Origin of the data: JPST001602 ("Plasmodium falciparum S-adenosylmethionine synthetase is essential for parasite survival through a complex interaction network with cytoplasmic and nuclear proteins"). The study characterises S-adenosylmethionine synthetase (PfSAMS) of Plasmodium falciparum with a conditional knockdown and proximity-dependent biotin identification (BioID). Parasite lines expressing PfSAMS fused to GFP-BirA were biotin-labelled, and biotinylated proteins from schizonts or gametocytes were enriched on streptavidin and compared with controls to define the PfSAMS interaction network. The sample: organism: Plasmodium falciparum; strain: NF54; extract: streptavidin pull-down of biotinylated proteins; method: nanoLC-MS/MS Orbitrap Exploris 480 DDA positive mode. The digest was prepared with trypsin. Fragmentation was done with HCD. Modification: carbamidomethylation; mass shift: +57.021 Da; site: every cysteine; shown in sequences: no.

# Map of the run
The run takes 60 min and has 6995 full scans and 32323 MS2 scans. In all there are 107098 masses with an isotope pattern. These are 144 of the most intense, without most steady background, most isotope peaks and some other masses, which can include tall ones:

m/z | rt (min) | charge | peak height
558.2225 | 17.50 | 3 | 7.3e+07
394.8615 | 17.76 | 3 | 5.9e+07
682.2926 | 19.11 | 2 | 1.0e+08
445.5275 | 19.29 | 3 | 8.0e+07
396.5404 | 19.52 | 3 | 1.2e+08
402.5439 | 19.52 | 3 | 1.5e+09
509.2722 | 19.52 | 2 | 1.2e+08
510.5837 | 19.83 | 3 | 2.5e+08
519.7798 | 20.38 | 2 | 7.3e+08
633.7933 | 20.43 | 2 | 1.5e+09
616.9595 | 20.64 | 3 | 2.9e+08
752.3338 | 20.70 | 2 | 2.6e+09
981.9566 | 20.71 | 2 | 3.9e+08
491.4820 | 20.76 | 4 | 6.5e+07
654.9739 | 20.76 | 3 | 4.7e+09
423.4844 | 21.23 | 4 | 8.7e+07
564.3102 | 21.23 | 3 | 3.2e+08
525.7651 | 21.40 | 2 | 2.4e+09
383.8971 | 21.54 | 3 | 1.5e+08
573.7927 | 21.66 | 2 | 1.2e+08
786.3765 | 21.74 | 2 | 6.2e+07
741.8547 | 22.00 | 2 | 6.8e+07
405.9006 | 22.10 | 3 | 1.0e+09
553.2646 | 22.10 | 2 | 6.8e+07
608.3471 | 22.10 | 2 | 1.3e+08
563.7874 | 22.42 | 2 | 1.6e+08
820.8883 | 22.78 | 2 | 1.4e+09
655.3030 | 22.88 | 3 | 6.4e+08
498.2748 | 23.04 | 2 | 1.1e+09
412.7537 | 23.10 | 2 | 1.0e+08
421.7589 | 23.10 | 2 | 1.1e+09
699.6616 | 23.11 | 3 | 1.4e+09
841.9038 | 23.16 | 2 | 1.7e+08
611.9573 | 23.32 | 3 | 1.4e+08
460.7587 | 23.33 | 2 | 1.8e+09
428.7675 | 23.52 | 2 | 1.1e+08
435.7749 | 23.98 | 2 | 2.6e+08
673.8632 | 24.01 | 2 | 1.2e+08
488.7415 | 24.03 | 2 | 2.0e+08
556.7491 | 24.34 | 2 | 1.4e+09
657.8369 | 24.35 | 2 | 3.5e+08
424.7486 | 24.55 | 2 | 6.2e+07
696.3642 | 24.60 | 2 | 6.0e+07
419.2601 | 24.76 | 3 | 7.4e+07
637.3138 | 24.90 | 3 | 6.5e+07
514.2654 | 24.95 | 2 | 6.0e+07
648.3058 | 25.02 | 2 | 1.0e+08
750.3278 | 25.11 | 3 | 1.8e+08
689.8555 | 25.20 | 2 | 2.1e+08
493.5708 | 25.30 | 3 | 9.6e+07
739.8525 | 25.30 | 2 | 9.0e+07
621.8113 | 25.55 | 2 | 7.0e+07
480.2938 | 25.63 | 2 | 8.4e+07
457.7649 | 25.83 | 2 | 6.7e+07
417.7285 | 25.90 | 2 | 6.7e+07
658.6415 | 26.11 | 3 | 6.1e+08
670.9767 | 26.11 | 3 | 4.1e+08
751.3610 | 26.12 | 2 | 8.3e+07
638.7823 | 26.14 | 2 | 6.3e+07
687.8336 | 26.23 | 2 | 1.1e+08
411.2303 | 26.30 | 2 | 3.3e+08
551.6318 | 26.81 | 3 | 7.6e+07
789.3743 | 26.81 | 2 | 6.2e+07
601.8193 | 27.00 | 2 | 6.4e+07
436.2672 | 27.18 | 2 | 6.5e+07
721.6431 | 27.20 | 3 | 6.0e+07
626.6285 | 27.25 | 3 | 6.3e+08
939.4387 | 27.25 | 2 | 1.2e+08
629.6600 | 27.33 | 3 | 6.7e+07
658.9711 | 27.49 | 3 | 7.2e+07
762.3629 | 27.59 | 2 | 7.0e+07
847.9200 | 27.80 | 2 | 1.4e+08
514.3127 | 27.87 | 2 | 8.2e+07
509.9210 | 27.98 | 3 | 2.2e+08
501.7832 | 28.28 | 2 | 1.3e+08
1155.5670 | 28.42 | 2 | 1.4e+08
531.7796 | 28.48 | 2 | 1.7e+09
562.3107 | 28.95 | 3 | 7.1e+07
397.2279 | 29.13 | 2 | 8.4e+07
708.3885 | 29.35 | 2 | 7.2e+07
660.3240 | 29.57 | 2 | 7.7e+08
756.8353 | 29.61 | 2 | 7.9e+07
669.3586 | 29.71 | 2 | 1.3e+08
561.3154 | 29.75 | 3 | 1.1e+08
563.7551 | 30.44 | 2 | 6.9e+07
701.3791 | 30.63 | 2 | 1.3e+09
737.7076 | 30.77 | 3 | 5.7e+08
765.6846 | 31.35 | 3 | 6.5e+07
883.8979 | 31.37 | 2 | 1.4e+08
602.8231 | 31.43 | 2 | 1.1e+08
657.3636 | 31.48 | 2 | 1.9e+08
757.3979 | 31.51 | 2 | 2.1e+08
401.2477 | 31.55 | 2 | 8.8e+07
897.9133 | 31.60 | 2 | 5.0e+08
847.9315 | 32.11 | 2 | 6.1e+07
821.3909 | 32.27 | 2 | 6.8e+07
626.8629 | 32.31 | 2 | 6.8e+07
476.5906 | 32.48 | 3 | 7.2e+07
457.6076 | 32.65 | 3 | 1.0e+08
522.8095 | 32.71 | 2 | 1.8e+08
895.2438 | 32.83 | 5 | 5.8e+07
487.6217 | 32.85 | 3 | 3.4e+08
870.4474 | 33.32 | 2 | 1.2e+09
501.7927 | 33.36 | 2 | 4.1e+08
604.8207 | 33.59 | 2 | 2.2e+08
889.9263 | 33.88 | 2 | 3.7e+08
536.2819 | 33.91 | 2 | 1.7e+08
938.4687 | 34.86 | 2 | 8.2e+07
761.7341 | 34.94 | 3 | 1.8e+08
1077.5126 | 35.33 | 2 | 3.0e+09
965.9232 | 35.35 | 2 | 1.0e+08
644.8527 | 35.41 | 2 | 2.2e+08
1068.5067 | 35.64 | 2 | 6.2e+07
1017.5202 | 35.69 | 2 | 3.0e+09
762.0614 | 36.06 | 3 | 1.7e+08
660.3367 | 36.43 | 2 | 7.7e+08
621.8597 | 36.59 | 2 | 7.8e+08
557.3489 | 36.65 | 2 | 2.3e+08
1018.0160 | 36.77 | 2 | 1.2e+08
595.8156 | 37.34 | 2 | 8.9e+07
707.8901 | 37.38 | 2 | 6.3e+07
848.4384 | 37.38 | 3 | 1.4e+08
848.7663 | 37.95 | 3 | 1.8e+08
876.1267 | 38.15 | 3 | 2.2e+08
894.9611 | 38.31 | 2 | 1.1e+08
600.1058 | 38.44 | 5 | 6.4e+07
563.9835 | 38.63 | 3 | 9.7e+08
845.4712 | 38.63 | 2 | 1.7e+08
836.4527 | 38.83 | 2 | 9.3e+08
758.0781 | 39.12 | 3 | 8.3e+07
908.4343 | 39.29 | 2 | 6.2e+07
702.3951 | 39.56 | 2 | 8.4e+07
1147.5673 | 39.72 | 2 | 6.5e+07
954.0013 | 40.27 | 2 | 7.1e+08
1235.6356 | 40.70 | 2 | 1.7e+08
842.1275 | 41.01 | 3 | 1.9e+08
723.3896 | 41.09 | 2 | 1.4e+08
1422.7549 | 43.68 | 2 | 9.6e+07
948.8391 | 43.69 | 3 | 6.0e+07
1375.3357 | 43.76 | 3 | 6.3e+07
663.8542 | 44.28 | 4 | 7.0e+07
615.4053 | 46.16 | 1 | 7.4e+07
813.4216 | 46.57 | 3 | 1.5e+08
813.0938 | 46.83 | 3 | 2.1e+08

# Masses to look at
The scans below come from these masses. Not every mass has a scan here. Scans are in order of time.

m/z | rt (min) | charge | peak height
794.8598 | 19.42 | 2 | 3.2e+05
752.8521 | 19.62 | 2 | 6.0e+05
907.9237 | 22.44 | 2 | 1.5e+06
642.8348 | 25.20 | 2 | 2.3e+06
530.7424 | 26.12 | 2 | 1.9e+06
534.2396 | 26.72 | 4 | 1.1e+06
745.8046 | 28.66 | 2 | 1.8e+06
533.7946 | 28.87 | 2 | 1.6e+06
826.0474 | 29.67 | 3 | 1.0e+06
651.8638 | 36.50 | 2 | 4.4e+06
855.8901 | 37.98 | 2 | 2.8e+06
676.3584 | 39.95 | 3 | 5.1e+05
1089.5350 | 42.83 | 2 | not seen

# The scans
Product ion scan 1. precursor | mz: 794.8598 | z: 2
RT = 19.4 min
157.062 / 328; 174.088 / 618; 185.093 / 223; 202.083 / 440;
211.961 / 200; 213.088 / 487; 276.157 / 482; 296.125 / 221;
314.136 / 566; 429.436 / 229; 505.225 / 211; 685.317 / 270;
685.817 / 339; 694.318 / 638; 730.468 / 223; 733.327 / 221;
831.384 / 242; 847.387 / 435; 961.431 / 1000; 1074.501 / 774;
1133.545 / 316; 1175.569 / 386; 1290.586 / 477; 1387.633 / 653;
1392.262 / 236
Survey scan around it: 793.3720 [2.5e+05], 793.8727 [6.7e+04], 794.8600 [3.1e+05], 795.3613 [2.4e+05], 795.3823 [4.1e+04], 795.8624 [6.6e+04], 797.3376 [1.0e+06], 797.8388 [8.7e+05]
Candidate peptides: {"NSPDTLNNDLNDEK": 0.99}
Marked peaks:
- a(2), 174.088
- int(SP), 185.093
- b(2), 202.083
- int(PD), 213.088
- y(2), 276.157
- int(PDT-18), 296.125
- int(PDT), 314.136
- y(4), 505.225
- y(12)-18^2, 685.317
- y(12)-17^2, 685.817
- y(12)^2, 694.318
- y(6), 733.327
- y(7), 847.387
- y(8), 961.431
- y(9), 1074.501
- y(10), 1175.569
- y(11), 1290.586
- y(12), 1387.633

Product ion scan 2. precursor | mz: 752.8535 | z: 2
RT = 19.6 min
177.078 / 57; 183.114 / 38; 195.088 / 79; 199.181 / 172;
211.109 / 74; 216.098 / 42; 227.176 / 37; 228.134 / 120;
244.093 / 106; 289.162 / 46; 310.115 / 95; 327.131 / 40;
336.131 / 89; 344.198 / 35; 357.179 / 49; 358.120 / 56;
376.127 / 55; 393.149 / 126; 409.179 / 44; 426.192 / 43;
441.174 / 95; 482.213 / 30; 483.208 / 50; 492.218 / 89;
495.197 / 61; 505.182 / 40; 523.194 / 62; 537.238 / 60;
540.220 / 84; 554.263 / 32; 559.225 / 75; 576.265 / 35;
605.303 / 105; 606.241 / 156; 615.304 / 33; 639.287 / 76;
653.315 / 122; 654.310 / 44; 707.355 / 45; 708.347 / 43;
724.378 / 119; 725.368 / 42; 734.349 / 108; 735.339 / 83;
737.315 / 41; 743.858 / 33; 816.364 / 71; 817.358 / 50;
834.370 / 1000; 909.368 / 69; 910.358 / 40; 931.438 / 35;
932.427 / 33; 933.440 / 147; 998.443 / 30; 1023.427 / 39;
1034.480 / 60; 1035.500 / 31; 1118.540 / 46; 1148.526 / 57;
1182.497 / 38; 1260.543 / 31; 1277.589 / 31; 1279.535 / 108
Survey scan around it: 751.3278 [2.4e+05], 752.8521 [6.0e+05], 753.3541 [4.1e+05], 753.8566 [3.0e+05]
Candidate peptides: {"INENTVPMTNDEK": 0.99}
Marked peaks:
- b(2)-17, 211.109
- b(2), 228.134
- b(3), 357.179
- y(7)-17^2, 409.179
- b(5)-18, 554.263
- y(11)^2, 639.287
- b(6)-18, 653.315
- b(6)-17, 654.310
- y(6), 737.315
- parent-18^2, 743.858
- y(7)-18, 816.364
- y(7), 834.370
- y(8), 933.440
- y(9), 1034.480
- y(10), 1148.526
- y(11)-17, 1260.543
- y(11), 1277.589

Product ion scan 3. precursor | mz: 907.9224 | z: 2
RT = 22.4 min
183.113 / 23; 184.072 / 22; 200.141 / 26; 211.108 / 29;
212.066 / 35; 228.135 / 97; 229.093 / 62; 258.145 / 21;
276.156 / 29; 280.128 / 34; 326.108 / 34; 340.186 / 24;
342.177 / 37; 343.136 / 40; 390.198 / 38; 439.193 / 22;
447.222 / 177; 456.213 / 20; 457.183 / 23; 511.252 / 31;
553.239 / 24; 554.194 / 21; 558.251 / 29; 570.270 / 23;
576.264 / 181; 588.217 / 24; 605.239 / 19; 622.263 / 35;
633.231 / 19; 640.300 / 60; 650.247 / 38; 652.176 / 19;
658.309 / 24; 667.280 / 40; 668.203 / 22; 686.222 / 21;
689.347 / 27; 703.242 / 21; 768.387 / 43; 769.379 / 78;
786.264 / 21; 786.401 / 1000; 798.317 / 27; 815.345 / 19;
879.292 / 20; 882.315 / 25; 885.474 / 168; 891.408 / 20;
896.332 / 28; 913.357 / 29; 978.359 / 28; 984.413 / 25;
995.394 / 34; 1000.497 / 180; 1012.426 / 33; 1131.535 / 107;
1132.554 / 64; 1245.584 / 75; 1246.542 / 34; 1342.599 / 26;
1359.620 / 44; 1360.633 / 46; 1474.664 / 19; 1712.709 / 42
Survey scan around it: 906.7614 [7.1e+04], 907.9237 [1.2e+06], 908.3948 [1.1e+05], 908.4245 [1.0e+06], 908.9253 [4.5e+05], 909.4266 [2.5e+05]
Candidate peptides: {"INNNNNMDVPIEGNEK": 0.99}
Marked peaks:
- a(2), 200.141
- b(2)-17, 211.108
- b(2), 228.135
- int(NN), 229.093
- y(2)-18, 258.145
- y(2), 276.156
- int(PIE), 340.186
- b(3), 342.177
- int(NNN), 343.136
- y(3), 390.198
- b(4)-17, 439.193
- y(4), 447.222
- int(NNNN), 457.183
- int(PIEGN), 511.252
- b(5)-17, 553.239
- y(5)-18, 558.251
- b(5), 570.270
- y(5), 576.264
- b(6)-17, 667.280
- y(6), 689.347
- y(7)-18, 768.387
- y(7)-17, 769.379
- y(7), 786.401
- b(7)-17, 798.317
- b(7), 815.345
- y(8), 885.474
- b(8)-17, 913.357
- y(9), 1000.497
- b(9)-17, 1012.426
- y(10), 1131.535
- y(11), 1245.584
- y(12)-17, 1342.599
- y(12), 1359.620
- y(12)+i, 1360.633

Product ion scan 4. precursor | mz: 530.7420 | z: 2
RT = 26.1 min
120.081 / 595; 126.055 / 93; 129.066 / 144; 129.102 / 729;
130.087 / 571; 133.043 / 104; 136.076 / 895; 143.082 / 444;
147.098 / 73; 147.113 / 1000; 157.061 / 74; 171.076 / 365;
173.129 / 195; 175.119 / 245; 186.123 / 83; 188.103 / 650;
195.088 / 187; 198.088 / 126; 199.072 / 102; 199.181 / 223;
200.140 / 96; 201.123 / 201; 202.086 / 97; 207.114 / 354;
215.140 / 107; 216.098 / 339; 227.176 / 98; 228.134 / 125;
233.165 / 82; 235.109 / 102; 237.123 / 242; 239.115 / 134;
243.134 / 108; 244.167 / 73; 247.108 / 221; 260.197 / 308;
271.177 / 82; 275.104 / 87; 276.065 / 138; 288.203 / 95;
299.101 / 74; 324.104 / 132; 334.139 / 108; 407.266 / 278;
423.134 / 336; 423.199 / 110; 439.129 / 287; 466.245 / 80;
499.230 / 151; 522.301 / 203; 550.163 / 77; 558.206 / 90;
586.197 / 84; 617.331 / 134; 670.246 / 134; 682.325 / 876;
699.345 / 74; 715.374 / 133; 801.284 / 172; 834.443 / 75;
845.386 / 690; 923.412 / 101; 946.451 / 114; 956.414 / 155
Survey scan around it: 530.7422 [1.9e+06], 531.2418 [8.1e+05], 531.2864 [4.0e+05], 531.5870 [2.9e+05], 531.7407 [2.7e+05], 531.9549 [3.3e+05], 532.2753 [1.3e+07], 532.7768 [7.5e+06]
Candidate peptides: {"NTYCDFLK": 0.99}
Marked peaks:
- immonium F, 120.081
- y(1)-18, 129.102
- y(1)-17, 130.087
- immonium C(cam), 133.043
- immonium Y, 136.076
- y(1), 147.113
- a(2), 188.103
- b(2)-18, 198.088
- b(2)-17, 199.072
- b(2), 216.098
- y(2), 260.197
- int(CD), 276.065
- int(YC), 324.104
- y(3), 407.266
- int(CDF), 423.134
- y(6)^2, 423.199
- int(YCD), 439.129
- int(YCDF), 586.197
- y(5), 682.325
- b(6), 801.284
- y(6), 845.386

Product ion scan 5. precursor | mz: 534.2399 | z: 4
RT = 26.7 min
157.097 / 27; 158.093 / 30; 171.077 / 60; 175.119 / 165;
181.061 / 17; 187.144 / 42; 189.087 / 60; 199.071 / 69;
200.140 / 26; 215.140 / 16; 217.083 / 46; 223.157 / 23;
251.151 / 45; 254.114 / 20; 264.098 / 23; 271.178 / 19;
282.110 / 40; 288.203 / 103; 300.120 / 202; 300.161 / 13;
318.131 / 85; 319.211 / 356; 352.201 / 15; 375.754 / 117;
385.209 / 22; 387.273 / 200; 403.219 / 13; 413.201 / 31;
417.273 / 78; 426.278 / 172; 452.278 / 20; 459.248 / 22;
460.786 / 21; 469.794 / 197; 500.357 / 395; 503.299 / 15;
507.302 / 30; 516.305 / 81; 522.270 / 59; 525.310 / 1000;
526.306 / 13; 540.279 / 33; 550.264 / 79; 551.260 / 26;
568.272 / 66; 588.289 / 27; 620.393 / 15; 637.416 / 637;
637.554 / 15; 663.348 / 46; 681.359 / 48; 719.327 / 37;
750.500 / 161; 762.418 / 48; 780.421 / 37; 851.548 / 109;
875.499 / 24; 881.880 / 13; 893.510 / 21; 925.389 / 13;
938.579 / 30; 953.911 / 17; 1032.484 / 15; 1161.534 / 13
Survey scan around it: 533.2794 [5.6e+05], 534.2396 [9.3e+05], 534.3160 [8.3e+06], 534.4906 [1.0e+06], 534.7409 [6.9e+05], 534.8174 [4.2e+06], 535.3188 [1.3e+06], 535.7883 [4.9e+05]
Candidate peptides: {"VGAGSDSDFHEEAIMEFHR": 0.90}
Marked peaks:
- b(2), 157.097
- y(1)-17, 158.093
- y(1), 175.119
- a(3), 200.140
- y(3), 459.248
- y(4), 588.289
- y(5), 719.327
- y(14)^2, 881.880
- y(15)^2, 925.389
- y(16)^2, 953.911
- y(8), 1032.484
- y(9), 1161.534

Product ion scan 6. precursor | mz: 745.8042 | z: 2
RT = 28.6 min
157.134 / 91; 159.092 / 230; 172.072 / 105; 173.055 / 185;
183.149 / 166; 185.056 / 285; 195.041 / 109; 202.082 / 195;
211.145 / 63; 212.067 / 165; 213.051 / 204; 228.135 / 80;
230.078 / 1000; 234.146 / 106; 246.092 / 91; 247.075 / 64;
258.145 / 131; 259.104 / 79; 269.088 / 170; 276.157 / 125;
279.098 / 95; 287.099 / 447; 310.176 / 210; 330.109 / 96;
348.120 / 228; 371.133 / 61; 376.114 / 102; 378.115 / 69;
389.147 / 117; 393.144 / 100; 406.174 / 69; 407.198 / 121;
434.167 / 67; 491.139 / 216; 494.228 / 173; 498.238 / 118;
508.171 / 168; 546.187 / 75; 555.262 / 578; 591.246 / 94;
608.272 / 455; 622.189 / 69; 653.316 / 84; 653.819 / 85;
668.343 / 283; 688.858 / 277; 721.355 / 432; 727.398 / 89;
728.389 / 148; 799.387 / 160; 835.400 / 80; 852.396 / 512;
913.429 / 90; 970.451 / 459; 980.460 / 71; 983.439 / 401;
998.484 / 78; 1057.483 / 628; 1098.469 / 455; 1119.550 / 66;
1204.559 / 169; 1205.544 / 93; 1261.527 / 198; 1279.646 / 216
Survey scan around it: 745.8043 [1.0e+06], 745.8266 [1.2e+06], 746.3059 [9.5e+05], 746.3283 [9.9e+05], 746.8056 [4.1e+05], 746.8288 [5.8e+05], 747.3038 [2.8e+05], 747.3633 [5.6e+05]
Candidate peptides: {"DNYDMMINSMEK": 0.99}
Marked peaks:
- a(2), 202.082
- b(2)-18, 212.067
- b(2)-17, 213.051
- int(IN), 228.135
- b(2), 230.078
- int(DM), 247.075
- y(2)-18, 258.145
- y(2), 276.157
- int(YD), 279.098
- b(3)-17, 376.114
- int(DMM), 378.115
- b(3), 393.144
- y(3), 407.198
- b(4)-17, 491.139
- y(4), 494.228
- b(4), 508.171
- y(5)-17, 591.246
- y(5), 608.272
- b(5)-17, 622.189
- y(6), 721.355
- y(7), 852.396
- y(8), 983.439
- y(9), 1098.469
- y(10), 1261.527
Probable second peptide in the scan: DGNFSGNMIGGMYK [z=2] - b(2) 173.055, b(3) 287.099, y(2) 310.176, b(4) 434.167, y(4) 498.238, y(5) 555.262, y(6) 668.343, y(7) 799.387, y(8) 913.429, y(9) 970.451, y(10) 1057.483, y(11) 1204.559

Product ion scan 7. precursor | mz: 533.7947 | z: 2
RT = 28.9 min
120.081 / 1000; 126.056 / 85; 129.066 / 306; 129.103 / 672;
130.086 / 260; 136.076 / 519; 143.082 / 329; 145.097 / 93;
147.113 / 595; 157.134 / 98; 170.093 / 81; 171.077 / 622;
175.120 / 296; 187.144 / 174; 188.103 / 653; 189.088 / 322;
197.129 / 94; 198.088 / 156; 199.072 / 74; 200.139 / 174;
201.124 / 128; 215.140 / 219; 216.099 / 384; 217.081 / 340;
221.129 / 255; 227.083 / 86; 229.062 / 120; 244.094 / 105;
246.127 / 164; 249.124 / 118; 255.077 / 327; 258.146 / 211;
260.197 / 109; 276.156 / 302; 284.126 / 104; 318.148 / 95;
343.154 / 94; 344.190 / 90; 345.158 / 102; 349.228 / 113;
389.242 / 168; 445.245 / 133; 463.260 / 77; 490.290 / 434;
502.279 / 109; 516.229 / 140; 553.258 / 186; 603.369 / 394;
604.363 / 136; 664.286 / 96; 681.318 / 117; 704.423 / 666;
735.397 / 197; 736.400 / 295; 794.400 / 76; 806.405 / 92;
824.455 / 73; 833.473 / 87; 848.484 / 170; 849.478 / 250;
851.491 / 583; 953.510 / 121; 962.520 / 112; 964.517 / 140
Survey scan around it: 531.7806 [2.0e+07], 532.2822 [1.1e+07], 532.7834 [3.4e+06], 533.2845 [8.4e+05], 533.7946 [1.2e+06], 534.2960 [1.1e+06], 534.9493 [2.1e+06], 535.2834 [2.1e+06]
Candidate peptides: {"NTFTITLEK": 0.99}
Marked peaks:
- immonium F, 120.081
- y(1)-18, 129.103
- y(1)-17, 130.086
- y(1), 147.113
- int(TI-28), 187.144
- a(2), 188.103
- int(TI-18), 197.129
- b(2)-18, 198.088
- b(2)-17, 199.072
- int(TI), 215.140
- b(2), 216.099
- int(TF-28), 221.129
- int(TF), 249.124
- y(2)-18, 258.146
- y(2), 276.156
- b(3)-18, 345.158
- y(3), 389.242
- int(TFTI), 463.260
- y(4), 490.290
- y(5), 603.369
- y(6), 704.423
- y(7)-18, 833.473
- y(7), 851.491

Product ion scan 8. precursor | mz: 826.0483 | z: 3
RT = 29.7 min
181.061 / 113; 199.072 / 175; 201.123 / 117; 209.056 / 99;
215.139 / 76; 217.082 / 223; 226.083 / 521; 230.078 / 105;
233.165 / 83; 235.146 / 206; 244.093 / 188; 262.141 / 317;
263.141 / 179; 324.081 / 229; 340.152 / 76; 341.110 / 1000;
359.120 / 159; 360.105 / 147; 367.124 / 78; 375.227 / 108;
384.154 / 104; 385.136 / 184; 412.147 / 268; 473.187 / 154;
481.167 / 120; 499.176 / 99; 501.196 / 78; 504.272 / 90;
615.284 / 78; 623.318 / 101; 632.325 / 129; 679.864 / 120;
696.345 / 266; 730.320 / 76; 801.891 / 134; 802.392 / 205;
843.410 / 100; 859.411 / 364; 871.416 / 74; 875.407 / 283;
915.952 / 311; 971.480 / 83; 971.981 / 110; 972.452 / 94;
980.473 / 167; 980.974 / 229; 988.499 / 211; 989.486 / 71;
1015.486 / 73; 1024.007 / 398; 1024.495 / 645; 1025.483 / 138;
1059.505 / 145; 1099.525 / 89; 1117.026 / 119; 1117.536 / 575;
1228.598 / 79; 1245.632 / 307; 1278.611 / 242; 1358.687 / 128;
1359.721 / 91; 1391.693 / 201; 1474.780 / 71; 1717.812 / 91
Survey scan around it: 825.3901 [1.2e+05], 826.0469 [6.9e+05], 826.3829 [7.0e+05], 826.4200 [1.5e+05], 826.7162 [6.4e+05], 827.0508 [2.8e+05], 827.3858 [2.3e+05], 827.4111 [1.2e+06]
Candidate peptides: {"ENDASEIDEDIKEINEQEIDK": 0.99}
Marked peaks:
- int(SE-18), 199.072
- int(SE), 217.082
- b(2)-18, 226.083
- int(ND), 230.078
- b(2), 244.093
- y(2), 262.141
- b(3)-18, 341.110
- b(3), 359.120
- int(DED), 360.105
- y(3), 375.227
- b(4)-18, 412.147
- int(IDED), 473.187
- b(5)-18, 499.176
- int(NEQE), 501.196
- y(4), 504.272
- y(10)^2, 623.318
- y(5), 632.325
- y(11)^2, 679.864
- y(13)^2, 801.891
- y(13)^2+i, 802.392
- y(14)^2, 859.411
- y(7), 875.407
- y(15)^2, 915.952
- y(8)-17, 971.480
- y(16)^2, 980.473
- y(16)^2+i, 980.974
- y(8), 988.499
- y(17)-17^2, 1015.486
- y(17)^2, 1024.007
- y(18)^2, 1059.505
- y(9)-18, 1099.525
- y(19)^2, 1117.026
- y(9), 1117.536
- y(10)-17, 1228.598
- y(10), 1245.632
- y(14), 1717.812

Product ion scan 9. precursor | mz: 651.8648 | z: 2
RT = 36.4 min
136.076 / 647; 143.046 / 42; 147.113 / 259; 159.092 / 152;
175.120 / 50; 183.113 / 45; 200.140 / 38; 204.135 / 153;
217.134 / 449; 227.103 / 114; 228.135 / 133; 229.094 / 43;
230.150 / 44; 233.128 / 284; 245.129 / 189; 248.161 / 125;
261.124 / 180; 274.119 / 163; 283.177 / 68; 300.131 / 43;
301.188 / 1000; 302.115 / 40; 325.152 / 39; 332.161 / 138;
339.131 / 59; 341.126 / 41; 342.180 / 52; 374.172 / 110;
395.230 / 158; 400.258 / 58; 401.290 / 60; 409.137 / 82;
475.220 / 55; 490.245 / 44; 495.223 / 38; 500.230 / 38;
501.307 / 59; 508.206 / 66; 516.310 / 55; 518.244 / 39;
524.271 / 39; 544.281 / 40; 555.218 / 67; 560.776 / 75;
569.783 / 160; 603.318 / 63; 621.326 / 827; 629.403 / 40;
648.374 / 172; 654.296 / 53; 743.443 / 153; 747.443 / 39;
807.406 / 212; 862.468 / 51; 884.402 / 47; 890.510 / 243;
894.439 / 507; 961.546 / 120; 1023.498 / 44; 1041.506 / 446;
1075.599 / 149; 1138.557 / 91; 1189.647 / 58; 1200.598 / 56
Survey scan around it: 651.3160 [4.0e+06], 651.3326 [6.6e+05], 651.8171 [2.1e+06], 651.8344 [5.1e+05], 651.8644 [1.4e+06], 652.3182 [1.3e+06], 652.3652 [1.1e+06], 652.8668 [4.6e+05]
Candidate peptides: {"INNAFNLDILR": 0.90}
Marked peaks:
- y(1), 175.120
- a(2), 200.140
- b(2), 228.135
- b(3)-17, 325.152
- b(3), 342.180
- y(3), 401.290
- y(4), 516.310
- y(5), 629.403
- y(6), 743.443
- y(7), 890.510
- y(8), 961.546
- y(9), 1075.599
- y(10), 1189.647
Probable second peptide in the scan: YPFSWPEFTK [z=2] - y(1) 147.113, y(2) 248.161, b(2) 261.124, y(3) 395.230, b(4) 495.223, y(4) 524.271, y(5) 621.326, y(6) 807.406, y(7) 894.439, y(8) 1041.506, y(9) 1138.557

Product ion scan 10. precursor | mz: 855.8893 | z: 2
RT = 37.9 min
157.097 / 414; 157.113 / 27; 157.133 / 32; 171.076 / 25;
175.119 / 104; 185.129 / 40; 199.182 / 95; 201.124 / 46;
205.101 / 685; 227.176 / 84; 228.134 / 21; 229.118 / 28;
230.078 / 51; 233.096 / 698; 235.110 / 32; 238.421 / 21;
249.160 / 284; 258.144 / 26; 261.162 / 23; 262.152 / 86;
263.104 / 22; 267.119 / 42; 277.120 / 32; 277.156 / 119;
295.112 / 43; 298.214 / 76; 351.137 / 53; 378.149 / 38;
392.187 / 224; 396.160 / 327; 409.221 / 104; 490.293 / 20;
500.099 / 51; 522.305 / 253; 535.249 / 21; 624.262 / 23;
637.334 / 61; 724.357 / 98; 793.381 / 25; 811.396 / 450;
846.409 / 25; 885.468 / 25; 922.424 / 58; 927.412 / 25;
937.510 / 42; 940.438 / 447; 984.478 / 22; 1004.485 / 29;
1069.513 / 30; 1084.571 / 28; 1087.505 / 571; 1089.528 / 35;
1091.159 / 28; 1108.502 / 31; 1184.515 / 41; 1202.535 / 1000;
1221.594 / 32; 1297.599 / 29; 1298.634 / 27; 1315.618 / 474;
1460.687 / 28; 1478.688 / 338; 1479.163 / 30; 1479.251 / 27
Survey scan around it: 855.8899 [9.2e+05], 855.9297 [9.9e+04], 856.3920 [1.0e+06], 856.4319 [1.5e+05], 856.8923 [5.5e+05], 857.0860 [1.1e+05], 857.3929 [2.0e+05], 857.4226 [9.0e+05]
Candidate peptides: {"TMYLDFESSDIFSR": 0.99}
Marked peaks:
- y(1), 175.119
- int(LD-28), 201.124
- a(2), 205.101
- int(LD), 229.118
- b(2), 233.096
- int(FS), 235.110
- int(YL-28), 249.160
- int(IF), 261.162
- y(2), 262.152
- int(DF), 263.104
- int(MY-28), 267.119
- int(FE), 277.120
- int(YL), 277.156
- int(MY), 295.112
- b(3)-18, 378.149
- b(3), 396.160
- y(3), 409.221
- y(4), 522.305
- y(9)-18^2, 535.249
- y(5), 637.334
- y(6), 724.357
- y(7)-18, 793.381
- y(7), 811.396
- y(8)-18, 922.424
- y(8), 940.438
- y(9), 1087.505
- y(10)-18, 1184.515
- y(10), 1202.535
- y(11)-18, 1297.599
- y(11), 1315.618
- y(12), 1478.688

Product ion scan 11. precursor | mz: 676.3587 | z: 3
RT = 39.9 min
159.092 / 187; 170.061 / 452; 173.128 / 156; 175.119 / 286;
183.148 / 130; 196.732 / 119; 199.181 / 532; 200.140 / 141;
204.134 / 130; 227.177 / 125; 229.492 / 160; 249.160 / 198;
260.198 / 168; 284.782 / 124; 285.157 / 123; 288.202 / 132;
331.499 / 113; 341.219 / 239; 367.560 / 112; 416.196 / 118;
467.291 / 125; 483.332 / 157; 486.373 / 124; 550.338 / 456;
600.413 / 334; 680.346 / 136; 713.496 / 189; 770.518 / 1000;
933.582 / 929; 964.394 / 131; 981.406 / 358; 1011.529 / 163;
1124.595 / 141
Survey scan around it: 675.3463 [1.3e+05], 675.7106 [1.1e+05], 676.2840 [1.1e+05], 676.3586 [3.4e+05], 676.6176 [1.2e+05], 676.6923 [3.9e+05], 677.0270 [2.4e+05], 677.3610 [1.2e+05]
Candidate peptides: {"MKNEFEDSIYGINLLIK": 0.90}
Marked peaks:
- int(LL-28), 199.181
- int(LL), 227.177
- y(2), 260.198
- int(GIN), 285.157
- int(INL), 341.219
- y(8)^2, 467.291
- y(4), 486.373
- y(5), 600.413
- y(6), 713.496
- y(7), 770.518
- y(8), 933.582
- b(8), 981.406

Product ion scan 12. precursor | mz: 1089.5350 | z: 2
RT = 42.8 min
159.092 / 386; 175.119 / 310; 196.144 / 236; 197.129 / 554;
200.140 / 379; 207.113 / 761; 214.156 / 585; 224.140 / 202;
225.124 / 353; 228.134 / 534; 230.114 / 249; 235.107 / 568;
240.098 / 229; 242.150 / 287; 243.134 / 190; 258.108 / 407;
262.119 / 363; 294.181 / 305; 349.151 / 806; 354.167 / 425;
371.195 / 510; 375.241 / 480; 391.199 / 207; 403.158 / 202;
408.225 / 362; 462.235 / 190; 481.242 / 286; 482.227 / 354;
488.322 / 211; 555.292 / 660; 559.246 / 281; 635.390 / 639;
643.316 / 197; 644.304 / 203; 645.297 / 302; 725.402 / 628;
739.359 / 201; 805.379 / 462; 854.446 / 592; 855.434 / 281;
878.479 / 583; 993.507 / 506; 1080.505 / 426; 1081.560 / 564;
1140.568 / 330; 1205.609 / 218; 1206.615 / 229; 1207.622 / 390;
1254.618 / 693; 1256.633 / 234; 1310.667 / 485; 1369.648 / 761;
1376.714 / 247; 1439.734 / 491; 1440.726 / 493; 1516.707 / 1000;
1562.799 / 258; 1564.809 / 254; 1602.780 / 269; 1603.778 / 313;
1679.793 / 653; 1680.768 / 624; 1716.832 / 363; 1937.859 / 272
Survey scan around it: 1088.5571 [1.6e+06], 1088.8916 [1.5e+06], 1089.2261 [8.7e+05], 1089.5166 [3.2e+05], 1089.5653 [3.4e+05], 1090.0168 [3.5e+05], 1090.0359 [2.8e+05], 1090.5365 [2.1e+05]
Candidate peptides: {"SFNINYETQNIEGLFNFK": 0.99}
Marked peaks:
- a(2), 207.113
- b(2), 235.107
- y(2), 294.181
- b(3), 349.151
- y(3)-17, 391.199
- y(3), 408.225
- b(4), 462.235
- y(4), 555.292
- b(5)-17, 559.246
- y(6), 725.402
- y(7), 854.446
- parent-18^2, 1080.505
- y(9), 1081.560
- y(11), 1310.667
- y(12), 1439.734
- y(12)+i, 1440.726
- y(13), 1602.780
- y(13)+i, 1603.778
- y(14), 1716.832
Probable second peptide in the scan: QLEQYFDNFDQDFLSLR [z=2] - y(1) 175.119, b(2) 242.150, b(3) 371.195, y(4) 488.322, y(5) 635.390, y(7) 878.479, y(8) 993.507, y(9) 1140.568, y(10) 1254.618, y(11) 1369.648, y(12) 1516.707

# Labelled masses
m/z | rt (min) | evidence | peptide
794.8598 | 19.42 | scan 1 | NSPDTLNNDLNDEK
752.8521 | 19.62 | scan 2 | INENTVPMTNDEK
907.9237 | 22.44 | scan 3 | INNNNNMDVPIEGNEK
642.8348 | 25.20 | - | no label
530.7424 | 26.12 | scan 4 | NTYCDFLK
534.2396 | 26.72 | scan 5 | VGAGSDSDFHEEAIMEFHR
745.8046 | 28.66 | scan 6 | DNYDMMINSMEK
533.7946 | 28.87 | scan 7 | NTFTITLEK
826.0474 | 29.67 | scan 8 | ENDASEIDEDIKEINEQEIDK
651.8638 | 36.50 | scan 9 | INNAFNLDILR
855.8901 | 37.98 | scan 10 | TMYLDFESSDIFSR
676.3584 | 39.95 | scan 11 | MKNEFEDSIYGINLLIK
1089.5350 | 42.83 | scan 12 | SFNINYETQNIEGLFNFK